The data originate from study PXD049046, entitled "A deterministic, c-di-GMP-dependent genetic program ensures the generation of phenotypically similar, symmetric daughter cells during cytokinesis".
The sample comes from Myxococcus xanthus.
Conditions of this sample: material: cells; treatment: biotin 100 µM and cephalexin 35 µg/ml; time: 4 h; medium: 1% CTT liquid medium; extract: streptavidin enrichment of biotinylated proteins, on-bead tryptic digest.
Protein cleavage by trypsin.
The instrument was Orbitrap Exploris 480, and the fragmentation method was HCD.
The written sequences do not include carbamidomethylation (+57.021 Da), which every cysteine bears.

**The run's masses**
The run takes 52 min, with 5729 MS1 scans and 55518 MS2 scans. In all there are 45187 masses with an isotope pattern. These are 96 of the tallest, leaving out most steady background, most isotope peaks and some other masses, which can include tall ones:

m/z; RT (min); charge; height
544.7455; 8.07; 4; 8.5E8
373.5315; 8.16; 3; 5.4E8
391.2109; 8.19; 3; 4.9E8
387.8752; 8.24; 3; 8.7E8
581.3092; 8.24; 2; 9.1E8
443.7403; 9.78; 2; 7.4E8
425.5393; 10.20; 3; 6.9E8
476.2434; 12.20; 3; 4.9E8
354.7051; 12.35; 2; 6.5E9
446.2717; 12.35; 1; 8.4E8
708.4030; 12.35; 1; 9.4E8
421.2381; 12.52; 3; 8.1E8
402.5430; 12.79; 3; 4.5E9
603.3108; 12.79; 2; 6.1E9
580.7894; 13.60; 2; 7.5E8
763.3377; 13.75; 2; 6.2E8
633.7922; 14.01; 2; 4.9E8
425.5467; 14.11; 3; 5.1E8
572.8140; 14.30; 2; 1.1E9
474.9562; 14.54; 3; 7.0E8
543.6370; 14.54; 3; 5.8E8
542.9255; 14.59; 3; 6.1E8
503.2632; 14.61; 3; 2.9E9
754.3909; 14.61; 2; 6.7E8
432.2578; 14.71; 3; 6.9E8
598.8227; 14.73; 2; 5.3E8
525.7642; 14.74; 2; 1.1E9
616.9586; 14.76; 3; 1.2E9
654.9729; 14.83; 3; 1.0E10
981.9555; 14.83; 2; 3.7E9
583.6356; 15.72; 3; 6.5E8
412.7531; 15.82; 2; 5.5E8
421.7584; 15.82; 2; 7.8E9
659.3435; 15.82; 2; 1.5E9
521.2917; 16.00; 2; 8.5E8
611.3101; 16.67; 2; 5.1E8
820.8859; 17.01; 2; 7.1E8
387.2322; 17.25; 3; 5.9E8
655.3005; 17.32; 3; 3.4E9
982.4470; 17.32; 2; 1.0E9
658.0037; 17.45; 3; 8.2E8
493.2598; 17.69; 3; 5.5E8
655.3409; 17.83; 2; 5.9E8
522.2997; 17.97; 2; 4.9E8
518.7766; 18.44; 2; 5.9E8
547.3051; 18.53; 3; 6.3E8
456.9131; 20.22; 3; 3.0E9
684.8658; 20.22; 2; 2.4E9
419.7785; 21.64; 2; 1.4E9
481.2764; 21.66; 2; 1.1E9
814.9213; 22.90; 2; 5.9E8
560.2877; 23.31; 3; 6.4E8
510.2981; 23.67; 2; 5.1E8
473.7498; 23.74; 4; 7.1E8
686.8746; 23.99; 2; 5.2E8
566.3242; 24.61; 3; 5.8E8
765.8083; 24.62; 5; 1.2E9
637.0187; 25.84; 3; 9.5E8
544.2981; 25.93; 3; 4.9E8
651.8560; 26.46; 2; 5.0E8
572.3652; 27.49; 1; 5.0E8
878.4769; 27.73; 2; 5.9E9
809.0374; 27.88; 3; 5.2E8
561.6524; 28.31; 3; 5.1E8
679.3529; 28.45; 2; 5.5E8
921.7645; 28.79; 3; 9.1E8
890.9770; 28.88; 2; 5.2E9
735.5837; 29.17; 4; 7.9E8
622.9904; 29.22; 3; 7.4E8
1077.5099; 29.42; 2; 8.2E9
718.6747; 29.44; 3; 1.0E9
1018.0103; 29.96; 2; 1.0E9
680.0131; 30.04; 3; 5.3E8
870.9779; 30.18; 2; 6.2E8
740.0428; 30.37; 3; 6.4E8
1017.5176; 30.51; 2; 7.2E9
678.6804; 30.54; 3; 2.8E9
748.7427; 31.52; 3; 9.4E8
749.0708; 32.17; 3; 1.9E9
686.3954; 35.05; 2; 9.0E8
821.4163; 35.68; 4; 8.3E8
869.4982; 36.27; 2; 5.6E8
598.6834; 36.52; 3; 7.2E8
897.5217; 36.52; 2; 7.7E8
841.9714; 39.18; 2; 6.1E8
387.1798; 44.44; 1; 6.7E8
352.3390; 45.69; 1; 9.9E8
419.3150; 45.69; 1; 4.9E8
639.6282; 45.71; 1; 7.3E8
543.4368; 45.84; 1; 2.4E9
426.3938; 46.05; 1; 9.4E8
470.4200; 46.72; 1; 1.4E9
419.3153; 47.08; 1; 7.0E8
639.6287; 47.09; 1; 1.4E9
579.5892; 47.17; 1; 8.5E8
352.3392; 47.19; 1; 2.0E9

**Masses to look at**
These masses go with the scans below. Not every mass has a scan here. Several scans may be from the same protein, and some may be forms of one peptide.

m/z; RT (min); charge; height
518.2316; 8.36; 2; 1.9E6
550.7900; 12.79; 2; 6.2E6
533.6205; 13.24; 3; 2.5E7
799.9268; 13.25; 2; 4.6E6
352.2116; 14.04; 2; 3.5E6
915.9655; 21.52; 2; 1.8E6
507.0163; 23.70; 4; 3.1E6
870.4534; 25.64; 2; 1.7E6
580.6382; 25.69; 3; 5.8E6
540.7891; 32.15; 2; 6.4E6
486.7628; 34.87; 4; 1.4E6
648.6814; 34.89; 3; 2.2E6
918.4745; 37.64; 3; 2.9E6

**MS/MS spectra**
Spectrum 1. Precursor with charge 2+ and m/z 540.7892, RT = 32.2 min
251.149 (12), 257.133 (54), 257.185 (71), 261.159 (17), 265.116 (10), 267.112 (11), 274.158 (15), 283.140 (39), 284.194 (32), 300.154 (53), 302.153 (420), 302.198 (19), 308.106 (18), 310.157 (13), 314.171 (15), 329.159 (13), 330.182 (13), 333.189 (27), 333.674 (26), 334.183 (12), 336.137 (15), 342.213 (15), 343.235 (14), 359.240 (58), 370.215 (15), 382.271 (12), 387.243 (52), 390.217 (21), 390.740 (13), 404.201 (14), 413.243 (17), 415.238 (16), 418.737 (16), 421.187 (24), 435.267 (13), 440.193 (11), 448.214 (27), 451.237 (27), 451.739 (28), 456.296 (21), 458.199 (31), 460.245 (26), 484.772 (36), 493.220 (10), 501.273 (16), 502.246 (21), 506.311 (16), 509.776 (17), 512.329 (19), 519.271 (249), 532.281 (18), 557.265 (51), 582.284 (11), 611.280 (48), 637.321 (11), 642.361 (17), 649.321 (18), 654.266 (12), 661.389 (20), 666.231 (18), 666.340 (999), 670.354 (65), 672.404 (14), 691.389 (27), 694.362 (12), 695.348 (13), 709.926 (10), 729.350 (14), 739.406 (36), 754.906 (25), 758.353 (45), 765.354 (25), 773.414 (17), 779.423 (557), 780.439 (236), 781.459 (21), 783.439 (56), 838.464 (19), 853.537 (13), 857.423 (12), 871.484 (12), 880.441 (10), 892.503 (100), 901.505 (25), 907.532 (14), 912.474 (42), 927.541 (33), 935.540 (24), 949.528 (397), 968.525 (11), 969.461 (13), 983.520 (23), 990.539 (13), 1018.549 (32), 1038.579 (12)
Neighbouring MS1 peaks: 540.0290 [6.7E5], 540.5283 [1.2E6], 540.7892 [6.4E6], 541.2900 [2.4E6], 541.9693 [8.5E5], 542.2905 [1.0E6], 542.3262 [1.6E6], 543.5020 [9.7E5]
Marked peaks: y_5 (666.340), y_6 (779.423), b_3 (302.153), y_8 (949.528), y_4 (519.271), y_7 (892.503), y_3 (359.240), a_4 (387.243), y_5 2+ (333.674), y_6 2+ (390.217), y_4-NH3 (502.246), FC internal (308.106), IF internal (261.159), b_4 (415.238), a_3 (274.158), y_3-NH3 (342.213)
Sequence: MGLIFCLAR
ID confidence: 99%
Could also be: none in contention

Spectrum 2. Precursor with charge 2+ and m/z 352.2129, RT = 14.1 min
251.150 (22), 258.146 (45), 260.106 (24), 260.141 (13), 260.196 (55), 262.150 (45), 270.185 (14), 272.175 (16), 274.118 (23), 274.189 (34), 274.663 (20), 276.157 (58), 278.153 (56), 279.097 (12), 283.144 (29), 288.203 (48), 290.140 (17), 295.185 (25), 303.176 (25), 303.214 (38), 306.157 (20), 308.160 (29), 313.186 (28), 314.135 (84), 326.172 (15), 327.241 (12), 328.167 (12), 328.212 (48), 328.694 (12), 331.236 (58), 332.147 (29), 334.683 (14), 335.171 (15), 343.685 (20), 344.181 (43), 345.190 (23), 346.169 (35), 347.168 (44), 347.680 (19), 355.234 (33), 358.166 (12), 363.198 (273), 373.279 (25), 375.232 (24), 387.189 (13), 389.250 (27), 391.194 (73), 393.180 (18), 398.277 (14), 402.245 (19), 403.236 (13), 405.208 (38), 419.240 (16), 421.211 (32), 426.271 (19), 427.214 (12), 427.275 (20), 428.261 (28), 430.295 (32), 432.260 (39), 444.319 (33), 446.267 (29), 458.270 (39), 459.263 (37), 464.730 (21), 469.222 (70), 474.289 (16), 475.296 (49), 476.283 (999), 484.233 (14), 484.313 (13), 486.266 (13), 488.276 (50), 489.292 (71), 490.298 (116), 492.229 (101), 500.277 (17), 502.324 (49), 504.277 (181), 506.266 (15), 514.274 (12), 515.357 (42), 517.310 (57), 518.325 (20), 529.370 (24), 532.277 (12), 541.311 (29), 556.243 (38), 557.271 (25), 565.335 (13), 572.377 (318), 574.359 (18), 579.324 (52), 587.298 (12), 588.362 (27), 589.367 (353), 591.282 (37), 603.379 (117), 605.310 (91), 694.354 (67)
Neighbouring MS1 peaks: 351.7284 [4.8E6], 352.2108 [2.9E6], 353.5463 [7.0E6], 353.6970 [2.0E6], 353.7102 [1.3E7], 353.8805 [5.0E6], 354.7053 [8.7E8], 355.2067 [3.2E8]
Marked peaks: y_6 (572.377), y_3 (331.236), y_5 (515.357), y_4 (444.319), b_3 (260.106), b_5 (486.266)
Sequence: MGAILAK
ID confidence: 90%
Could also be: none in contention

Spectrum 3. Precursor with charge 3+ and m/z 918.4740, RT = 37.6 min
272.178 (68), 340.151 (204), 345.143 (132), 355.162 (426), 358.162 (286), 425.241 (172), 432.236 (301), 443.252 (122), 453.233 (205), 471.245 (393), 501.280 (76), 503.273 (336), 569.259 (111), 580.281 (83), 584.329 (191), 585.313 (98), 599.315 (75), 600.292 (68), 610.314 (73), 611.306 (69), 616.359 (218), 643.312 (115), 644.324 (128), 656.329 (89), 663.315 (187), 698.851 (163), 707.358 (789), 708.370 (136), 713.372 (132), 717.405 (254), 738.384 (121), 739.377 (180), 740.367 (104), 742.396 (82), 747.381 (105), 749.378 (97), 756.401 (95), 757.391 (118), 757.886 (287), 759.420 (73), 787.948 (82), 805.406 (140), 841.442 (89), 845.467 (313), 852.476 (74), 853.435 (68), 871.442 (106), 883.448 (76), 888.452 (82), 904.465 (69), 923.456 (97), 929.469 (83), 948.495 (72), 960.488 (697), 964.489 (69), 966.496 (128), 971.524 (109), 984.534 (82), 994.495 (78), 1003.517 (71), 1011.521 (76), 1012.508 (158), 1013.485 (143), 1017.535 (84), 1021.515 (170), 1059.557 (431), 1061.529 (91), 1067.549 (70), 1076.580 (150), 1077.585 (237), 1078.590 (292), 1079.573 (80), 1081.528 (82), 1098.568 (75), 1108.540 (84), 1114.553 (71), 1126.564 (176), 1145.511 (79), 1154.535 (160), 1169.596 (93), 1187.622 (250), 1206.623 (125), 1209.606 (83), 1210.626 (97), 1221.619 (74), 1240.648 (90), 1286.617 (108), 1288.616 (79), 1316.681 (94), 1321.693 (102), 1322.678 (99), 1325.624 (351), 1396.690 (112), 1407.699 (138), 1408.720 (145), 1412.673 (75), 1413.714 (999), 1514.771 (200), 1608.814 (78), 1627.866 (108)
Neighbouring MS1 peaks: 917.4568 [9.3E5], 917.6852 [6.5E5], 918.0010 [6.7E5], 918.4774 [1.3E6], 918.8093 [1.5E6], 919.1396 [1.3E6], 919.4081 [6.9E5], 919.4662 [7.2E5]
Marked peaks: y_12 (1413.714), y_12 2+ (707.358), y_8 (960.488), y_9 (1059.557), PEQ internal (355.162), b_4 (471.245), y_4 (503.273), y_7 (845.467), y_3 (432.236), y_13 2+ (757.886), b_3 (358.162), y_6 (717.405), y_10 (1187.622), y_5 (616.359), b_4-H2O (453.233), b_3-H2O (340.151), y_13 (1514.771), b_5 (584.329), b_10 (1126.564), y_12-NH3 2+ (698.851), y_18-NH3 2+ (1012.508), b_9 (1013.485), b_6 (713.372), DQT internal (345.143), a_4 (443.252), y_12-NH3 (1396.690), PEQVD internal (569.259), y_14 (1627.866), b_12-H2O (1322.678), y_10-H2O 2+ (585.313), y_13-NH3 2+ (749.378), y_10-H2O (1169.596), b_7 (841.442), b_10-H2O (1108.540), a_10 (1098.568)
Sequence: EIDIIEQN(deam)GILTPEQVDQTLAWAR
ID confidence: 85%
Could also be: none in contention

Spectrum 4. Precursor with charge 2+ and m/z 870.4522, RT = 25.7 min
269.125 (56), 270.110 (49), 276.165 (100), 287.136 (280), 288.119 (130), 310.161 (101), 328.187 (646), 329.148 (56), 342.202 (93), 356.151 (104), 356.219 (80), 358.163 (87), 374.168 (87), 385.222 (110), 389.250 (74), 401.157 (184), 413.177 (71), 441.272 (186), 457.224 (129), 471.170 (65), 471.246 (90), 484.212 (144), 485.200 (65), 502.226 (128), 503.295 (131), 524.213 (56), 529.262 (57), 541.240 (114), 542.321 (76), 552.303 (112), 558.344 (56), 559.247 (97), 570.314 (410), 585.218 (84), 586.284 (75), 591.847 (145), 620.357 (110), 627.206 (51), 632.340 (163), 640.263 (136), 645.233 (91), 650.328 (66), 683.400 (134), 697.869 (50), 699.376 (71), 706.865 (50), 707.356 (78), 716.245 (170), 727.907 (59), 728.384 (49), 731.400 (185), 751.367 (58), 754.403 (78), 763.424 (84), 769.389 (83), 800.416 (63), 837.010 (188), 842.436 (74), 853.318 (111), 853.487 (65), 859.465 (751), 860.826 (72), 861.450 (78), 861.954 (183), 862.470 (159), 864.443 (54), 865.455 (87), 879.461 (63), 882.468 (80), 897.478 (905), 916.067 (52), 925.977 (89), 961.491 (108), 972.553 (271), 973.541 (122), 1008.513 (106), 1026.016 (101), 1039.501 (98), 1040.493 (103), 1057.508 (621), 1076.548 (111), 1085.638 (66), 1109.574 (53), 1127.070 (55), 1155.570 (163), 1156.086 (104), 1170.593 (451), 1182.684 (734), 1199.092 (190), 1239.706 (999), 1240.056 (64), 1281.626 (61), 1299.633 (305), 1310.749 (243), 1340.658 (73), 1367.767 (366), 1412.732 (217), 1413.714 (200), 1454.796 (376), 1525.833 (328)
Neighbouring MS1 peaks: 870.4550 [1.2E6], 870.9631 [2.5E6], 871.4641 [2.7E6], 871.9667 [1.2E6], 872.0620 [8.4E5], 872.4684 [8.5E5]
Marked peaks: y_8 (897.478), b_3 (328.187), y_9 (1057.508), y_10 (1170.593), b_5 (570.314), y_11 (1299.633), y_12 (1412.732), b_4 (441.272), p-NH3 2+ (861.954), b_6 (683.400), b_5-H2O (552.303), y_3 (385.222), y_9-NH3 (1040.493), y_9-H2O (1039.501), VLE internal (342.202), LEL internal (356.219), p-H2O 2+ (861.450), a_5 (542.321), y_6 (699.376), y_11 2+ (650.328), y_8-H2O (879.461), y_7 (800.416), y_11-H2O (1281.626), y_9 2+ (529.262), y_12 2+ (706.865), y_12-H2O 2+ (697.869)
Sequence: DIVLELCPTSNLHTK
ID confidence: 50%
Could also be: DLVLELCPTSNLHTK (50%)
These differ only by I and L, which have the same mass.
Probably co-isolated: SEALNAFGNDAVYIEK [z=2] - b_3 (288.119), b_6 (586.284), y_10 (1155.570), y_12 (1340.658)

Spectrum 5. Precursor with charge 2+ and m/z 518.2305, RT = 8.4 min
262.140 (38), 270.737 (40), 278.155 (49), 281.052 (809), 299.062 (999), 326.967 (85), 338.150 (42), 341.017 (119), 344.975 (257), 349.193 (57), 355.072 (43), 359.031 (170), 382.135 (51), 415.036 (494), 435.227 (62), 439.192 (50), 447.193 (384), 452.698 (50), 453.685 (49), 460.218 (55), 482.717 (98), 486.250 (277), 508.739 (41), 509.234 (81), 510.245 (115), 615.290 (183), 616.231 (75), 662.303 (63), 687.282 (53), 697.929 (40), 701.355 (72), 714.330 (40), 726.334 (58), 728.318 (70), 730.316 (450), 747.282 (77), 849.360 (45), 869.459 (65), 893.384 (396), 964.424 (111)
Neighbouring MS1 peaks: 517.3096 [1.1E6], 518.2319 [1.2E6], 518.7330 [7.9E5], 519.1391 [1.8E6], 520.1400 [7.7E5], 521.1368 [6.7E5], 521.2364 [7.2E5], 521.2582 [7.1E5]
Marked peaks: y_6 (730.316), y_7 (893.384), y_7 2+ (447.193), y_4 (486.250), y_5 (615.290), y_8 (964.424), y_8 2+ (482.717), p-H2O 2+ (509.234), y_3 (349.193), b_6 (687.282), DEH internal (382.135), y_2 (278.155), EHA internal (338.150)
Sequence: AAYDEHAMK
ID confidence: 99%
Could also be: none in contention

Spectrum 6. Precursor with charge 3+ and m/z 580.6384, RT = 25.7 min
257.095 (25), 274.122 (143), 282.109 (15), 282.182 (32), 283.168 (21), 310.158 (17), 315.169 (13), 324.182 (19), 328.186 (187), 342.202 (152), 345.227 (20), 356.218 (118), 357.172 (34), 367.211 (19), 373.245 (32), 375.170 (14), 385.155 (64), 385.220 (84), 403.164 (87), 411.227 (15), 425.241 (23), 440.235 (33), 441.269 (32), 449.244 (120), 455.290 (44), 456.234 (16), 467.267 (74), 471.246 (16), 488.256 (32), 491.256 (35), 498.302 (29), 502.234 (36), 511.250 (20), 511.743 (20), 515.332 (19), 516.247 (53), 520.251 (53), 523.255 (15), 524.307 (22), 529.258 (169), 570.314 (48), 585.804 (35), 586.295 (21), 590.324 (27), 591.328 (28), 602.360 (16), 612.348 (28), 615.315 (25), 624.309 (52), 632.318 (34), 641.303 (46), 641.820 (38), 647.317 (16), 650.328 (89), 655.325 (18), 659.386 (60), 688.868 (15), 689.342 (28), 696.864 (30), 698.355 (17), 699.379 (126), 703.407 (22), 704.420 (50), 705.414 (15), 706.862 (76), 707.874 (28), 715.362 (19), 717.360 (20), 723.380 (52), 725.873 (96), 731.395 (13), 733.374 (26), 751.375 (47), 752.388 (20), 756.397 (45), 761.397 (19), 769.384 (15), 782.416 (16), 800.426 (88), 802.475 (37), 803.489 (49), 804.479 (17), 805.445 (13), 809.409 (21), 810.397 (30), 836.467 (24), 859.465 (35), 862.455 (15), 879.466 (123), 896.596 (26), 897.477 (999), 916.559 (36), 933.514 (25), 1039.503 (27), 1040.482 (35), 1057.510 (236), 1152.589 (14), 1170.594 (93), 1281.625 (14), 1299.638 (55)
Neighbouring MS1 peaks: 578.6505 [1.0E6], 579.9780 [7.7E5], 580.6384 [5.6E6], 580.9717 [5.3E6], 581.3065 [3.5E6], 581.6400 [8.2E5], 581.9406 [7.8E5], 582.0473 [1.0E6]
Marked peaks: y_8 (897.477), y_9 (1057.510), b_3 (328.186), y_9 2+ (529.258), VLE internal (342.202), LC internal (274.122), y_6 (699.379), y_8-H2O (879.466), y_8 2+ (449.244), LEL internal (356.218), y_10 (1170.594), y_11 2+ (650.328), y_7 (800.426), ELC internal (403.164), y_3 (385.220), y_12 2+ (706.862), ELC-H2O internal (385.155), y_11 (1299.638), y_9-H2O 2+ (520.251), LELC internal (516.247), b_5 (570.314), y_13 2+ (756.397), IVLE internal (455.290), y_10 2+ (585.804), y_9-NH3 (1040.482), y_8-H2O 2+ (440.235), b_4 (441.269), y_4 (498.302), y_5 (612.348), y_9-H2O (1039.503), y_3-H2O (367.211), y_12-NH3 2+ (698.355), y_7-H2O (782.416), y_11-H2O (1281.625), y_10-H2O (1152.589)
Sequence: DIVLELCPTSNLHTK
ID confidence: 50%
Could also be: DLVLELCPTSNLHTK (50%)
These differ only by I and L, which have the same mass.

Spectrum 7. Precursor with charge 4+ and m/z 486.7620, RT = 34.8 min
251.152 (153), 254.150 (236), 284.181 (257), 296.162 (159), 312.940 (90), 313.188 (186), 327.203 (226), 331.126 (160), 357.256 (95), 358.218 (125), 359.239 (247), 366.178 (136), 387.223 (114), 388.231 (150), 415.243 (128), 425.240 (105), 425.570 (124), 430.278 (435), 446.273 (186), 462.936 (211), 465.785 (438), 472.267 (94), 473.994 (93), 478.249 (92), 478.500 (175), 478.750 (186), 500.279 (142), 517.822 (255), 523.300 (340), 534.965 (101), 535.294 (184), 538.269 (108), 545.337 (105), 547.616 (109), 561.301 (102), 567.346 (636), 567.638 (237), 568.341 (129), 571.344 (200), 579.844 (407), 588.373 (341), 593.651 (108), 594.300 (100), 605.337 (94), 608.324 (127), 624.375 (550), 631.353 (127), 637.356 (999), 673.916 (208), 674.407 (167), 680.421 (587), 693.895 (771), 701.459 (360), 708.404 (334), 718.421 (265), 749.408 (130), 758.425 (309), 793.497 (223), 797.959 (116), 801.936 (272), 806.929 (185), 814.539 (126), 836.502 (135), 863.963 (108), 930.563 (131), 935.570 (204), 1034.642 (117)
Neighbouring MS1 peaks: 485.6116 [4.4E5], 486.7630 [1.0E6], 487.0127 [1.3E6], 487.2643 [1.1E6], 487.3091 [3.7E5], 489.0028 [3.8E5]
Marked peaks: y_11 2+ (637.356), y_12 2+ (693.895), y_5 (567.346), y_6 (680.421), y_8 2+ (465.785), y_4 (430.278), y_10 2+ (579.844), y_9 2+ (523.300), y_13 2+ (758.425), y_14 2+ (801.936), y_3 (359.239), y_7 (793.497), y_12 3+ (462.936), NSE internal (331.126), HI internal (251.152), LDH internal (366.178), y_8 (930.563), y_13-H2O 2+ (749.408), y_11 3+ (425.240), y_14 3+ (534.965)
Sequence: NLNSELDLDHIIHAALR
ID confidence: 99%
Could also be: none in contention

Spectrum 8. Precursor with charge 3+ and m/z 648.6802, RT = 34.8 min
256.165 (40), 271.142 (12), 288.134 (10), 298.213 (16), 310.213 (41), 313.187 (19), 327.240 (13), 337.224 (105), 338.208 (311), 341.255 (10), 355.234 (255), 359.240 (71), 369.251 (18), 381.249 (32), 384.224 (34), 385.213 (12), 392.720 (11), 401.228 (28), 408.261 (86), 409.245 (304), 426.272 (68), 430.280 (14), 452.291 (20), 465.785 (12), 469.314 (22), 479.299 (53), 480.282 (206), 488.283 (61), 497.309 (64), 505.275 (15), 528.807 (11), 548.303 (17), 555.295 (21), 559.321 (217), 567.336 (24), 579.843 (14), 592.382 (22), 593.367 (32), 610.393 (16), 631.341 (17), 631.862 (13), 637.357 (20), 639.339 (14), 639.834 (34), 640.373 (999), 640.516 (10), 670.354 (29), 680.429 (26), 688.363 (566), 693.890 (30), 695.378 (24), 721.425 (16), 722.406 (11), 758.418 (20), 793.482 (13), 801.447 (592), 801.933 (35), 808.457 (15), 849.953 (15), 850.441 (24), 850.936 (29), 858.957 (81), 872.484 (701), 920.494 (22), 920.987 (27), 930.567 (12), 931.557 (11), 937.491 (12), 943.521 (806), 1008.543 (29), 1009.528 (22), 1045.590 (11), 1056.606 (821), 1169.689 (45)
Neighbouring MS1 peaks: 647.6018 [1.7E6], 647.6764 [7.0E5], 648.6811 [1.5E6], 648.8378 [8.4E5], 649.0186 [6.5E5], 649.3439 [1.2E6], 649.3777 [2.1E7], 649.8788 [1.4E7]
The same neutral mass as scan 7, at another charge and at about the same time. Recurring here: that scan's y_6, y_8, y_8 2+, y_10 2+, y_11 2+, y_12 2+, y_13 2+ and y_14 2+.
Marked peaks: y_15 2+ (858.957), y_3 (359.240), y_14 2+ (801.933), y_12 2+ (693.890), y_15-NH3 2+ isotope (850.936), y_6 (680.429), y_15-NH3 2+ (850.441), y_5 (567.336), y_13 2+ (758.418), y_11 2+ (637.357), y_15-H2O 2+ (849.953), y_4 (430.280), y_10 2+ (579.843), y_8 (930.567), y_8 2+ (465.785), y_9 (1045.590)
Sequence: NLNSELDLDHIIHAALR
ID confidence: 90%
Could also be: none in contention

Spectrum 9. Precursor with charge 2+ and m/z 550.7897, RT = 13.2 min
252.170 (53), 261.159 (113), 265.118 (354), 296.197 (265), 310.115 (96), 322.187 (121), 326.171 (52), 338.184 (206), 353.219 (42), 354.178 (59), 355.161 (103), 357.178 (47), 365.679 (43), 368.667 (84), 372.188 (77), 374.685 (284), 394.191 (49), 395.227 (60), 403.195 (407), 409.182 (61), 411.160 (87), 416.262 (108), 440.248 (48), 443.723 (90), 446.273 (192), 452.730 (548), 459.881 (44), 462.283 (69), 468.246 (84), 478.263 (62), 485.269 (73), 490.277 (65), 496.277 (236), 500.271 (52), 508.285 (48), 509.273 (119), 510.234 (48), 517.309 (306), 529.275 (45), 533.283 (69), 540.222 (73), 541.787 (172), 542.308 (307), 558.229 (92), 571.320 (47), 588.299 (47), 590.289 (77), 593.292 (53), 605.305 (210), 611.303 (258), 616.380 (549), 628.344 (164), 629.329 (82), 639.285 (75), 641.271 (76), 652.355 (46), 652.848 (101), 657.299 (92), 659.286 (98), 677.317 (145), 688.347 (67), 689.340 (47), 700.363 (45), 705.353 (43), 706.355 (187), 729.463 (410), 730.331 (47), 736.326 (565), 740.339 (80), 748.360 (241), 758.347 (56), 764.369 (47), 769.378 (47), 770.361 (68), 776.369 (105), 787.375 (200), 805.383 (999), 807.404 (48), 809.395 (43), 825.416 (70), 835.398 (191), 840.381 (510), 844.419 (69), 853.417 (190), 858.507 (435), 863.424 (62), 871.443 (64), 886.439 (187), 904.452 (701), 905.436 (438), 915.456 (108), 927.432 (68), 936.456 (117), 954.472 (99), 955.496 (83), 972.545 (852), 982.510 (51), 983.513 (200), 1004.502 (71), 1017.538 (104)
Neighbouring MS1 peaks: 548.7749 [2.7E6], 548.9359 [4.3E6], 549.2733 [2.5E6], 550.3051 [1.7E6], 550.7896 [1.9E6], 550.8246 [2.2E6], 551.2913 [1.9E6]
Marked peaks: no assignments
Sequence: unassigned
Part of the spectrum fits: KNEIVTGIAR [z=2] - b_3 (372.188), y_4 (416.262), b_4 (485.269), y_5 (517.309), y_6 (616.380), y_7 (729.463), y_8 (858.507), y_9 (972.545)

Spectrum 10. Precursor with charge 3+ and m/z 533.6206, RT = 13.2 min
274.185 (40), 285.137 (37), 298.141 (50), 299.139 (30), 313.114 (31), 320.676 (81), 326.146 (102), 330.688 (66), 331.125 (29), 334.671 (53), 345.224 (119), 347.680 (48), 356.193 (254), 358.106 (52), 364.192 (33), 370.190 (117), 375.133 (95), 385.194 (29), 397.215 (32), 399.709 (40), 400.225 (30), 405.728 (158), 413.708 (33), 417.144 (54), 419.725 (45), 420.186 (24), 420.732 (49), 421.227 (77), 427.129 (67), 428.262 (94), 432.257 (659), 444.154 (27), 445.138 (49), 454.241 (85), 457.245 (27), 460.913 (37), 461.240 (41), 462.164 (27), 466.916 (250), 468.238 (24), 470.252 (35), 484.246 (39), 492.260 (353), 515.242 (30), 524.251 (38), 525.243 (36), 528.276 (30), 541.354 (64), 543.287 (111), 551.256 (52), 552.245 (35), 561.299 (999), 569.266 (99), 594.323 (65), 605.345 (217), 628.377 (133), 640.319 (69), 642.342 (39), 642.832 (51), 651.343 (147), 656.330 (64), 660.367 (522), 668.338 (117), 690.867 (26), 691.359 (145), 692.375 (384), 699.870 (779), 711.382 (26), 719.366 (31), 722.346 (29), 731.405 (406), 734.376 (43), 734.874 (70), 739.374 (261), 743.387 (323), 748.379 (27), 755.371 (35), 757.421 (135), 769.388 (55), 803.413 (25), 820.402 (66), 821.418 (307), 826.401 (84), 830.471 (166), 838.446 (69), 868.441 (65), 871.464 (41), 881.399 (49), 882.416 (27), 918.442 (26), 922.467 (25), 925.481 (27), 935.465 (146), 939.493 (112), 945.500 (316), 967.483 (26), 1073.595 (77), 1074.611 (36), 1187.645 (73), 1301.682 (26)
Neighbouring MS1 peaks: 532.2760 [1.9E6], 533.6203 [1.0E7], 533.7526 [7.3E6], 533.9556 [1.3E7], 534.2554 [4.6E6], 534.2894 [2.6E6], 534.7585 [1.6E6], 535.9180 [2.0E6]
Marked peaks: y_5 (561.299), y_13 2+ (699.870), y_4 (432.257), y_6 (660.367), y_7 (731.405), y_14 2+ (743.387), y_9 (945.500), y_13 3+ (466.916), y_8 (830.471), y_12 2+ (651.343), y_13-NH3 2+ (691.359), y_3 (345.224), PNNKDV internal (668.338), b_9 (939.493), y_5-H2O (543.287), PNN internal (326.146), PNNKD internal (569.266), PNNK internal (454.241), y_10 (1073.595), y_11 (1187.645), y_14-NH3 2+ (734.874), y_6 2+ (330.688), y_11 2+ (594.323), b_7 (769.388), y_12-NH3 2+ (642.832), y_14-H2O 2+ (734.376), b_9-H2O 2+ (461.240), y_12-H2O 2+ (642.342), b_9 2+ (470.252), b_7 2+ (385.194), y_12 (1301.682), y_13-H2O 2+ (690.867), b_9-NH3 (922.467)
Sequence: ISPNNKDVAVESVAR
ID confidence: 99%
Could also be: none in contention
Probably co-isolated: MNESIAM(ox)VR [z=2] - y_2 (274.185), b_3 (375.133), b_4 (462.164), y_4 (492.260), y_5 (605.345), y_6 (692.375), y_7 (821.418), y_8 (935.465)

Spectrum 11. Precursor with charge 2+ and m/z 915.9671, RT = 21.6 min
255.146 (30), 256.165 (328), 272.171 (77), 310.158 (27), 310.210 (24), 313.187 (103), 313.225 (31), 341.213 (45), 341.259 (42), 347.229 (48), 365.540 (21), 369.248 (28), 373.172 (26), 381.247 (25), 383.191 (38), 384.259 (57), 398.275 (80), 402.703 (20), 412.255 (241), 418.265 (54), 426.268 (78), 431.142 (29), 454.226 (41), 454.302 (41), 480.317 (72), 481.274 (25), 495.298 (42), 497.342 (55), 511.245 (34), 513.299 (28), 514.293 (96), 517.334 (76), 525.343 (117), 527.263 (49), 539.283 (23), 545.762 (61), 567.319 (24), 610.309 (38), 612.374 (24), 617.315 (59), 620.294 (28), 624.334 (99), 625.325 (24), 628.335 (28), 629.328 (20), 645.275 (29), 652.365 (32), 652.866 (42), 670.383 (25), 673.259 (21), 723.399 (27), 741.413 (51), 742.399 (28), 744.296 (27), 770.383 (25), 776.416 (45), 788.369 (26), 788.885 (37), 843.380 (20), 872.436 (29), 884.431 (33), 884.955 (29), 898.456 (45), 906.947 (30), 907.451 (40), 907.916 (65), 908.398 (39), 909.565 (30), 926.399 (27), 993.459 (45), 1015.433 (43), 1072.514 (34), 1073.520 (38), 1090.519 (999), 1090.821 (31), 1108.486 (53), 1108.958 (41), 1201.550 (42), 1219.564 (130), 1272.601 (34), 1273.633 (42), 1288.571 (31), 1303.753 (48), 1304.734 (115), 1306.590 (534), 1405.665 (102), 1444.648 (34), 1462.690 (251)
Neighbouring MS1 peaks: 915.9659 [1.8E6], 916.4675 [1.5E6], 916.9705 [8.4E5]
Marked peaks: y_11 (1090.519), y_13 (1306.590), b_3 (256.165), y_15 (1462.690), y_12 (1219.564), b_6 (525.343), AALG internal (313.187), y_14 (1405.665), a_5 (398.275), b_5 (426.268), y_5 (517.334), y_11 2+ (545.762), a_6 (497.342), y_4 (418.265), b_8 (741.413), y_3 (347.229), y_10 (993.459), y_8 (776.416), y_12-H2O (1201.550), p-NH3 2+ (907.451), y_11-H2O isotope (1073.520), y_11-H2O (1072.514), y_13-H2O (1288.571), b_4 (369.248), b_8-H2O (723.399), GVSE internal (373.172), b_7 (612.374)
Sequence: IAALGVSEPGCGSDVASIK
ID confidence: 99%
Could also be: none in contention

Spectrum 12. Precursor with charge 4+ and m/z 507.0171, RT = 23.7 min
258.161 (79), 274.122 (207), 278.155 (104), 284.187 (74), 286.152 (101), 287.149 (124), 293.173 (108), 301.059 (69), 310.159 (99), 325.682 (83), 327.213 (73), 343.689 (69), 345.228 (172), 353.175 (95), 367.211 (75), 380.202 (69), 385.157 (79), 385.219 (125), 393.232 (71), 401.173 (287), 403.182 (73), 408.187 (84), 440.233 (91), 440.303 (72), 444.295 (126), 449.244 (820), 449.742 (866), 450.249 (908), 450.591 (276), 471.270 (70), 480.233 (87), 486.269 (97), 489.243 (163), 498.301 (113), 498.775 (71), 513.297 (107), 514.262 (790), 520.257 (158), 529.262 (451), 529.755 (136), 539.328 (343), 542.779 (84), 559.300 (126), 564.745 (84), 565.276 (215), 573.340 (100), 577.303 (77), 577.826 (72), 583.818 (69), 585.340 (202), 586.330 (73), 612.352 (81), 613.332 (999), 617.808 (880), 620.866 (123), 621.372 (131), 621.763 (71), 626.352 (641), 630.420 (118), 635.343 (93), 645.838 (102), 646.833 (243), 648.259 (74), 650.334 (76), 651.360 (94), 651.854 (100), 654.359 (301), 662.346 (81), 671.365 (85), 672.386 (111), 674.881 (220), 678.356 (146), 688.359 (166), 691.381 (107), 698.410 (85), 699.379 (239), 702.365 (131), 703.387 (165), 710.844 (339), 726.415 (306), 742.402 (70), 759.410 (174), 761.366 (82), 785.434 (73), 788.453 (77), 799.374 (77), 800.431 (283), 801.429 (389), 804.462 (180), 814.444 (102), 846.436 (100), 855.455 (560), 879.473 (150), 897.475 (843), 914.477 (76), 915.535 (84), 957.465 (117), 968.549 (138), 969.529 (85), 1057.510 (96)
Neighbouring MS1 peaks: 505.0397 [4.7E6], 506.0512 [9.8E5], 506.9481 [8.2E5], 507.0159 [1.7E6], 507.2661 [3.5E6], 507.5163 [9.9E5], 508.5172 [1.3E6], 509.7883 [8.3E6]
Marked peaks: b_5 (613.332), y_8 2+ isotope (449.742), y_8 (897.475), y_8 2+ (449.244), b_4 (514.262), b_7 (855.455), y_9 2+ (529.262), b_6 (726.415), b_3 (401.173), y_7 (800.431), y_6 (699.379), a_5 (585.340), y_9-H2O 2+ (520.257), y_8-H2O (879.473), b_8 (968.549), y_3 (385.219), y_4 (498.301), b_2 (286.152), a_4 (486.269), y_9 (1057.510), y_9 3+ (353.175), y_8-H2O 2+ (440.233), y_5 (612.352), y_11 2+ (650.334), y_3-H2O (367.211)
Sequence: ERDIVLELCPTSNLHTK
ID confidence: 50%
Could also be: ERDLVLELCPTSNLHTK (50%)
These differ only by I and L, which have the same mass.

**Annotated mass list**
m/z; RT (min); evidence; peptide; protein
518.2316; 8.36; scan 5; AAYDEHAMK; adenosine deaminase (A0A4Y6AH62)
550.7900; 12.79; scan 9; unlabelled; -
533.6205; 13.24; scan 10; ISPNNKDVAVESVAR; Flagellar motor protein MotA (A0AAE6FXM7)
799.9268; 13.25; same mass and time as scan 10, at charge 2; ISPNNKDVAVESVAR; Flagellar motor protein MotA (A0AAE6FXM7)
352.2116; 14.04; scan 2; MGAILAK; Flagellar motor protein MotA (A0AAE6FXM7)
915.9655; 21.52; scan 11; IAALGVSEPGCGSDVASIK; Acyl-CoA dehydrogenase (A0AAE6KS88)
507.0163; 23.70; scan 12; ERDIVLELCPTSNLHTK (I or L uncertain); adenosine deaminase (A0A4Y6AH62)
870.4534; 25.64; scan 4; DIVLELCPTSNLHTK (I or L uncertain); adenosine deaminase (A0A4Y6AH62)
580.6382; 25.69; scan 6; DIVLELCPTSNLHTK (I or L uncertain); adenosine deaminase (A0A4Y6AH62)
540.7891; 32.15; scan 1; MGLIFCLAR; adenosine deaminase (A0A4Y6AH62)
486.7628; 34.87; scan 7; NLNSELDLDHIIHAALR; adenosine deaminase (A0A4Y6AH62)
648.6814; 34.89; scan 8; NLNSELDLDHIIHAALR; adenosine deaminase (A0A4Y6AH62)
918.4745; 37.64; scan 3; EIDIIEQN(deam)GILTPEQVDQTLAWAR; adenosine deaminase (A0A4Y6AH62)

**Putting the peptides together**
- Scans 1, 3, 4, 5, 6, 7, 8 and 12: 6 peptides of adenosine deaminase (BHS09_14630, A0A4Y6AH62). These scans cover residues 105-121, 134-142, 234-242, 246-262 and 301-324 of its 331 residues.
- Scans 2 and 10: 2 peptides of Flagellar motor protein MotA (BHS09_07150, A0AAE6FXM7). These scans cover residues 55-61 and 92-106 of its 227 residues.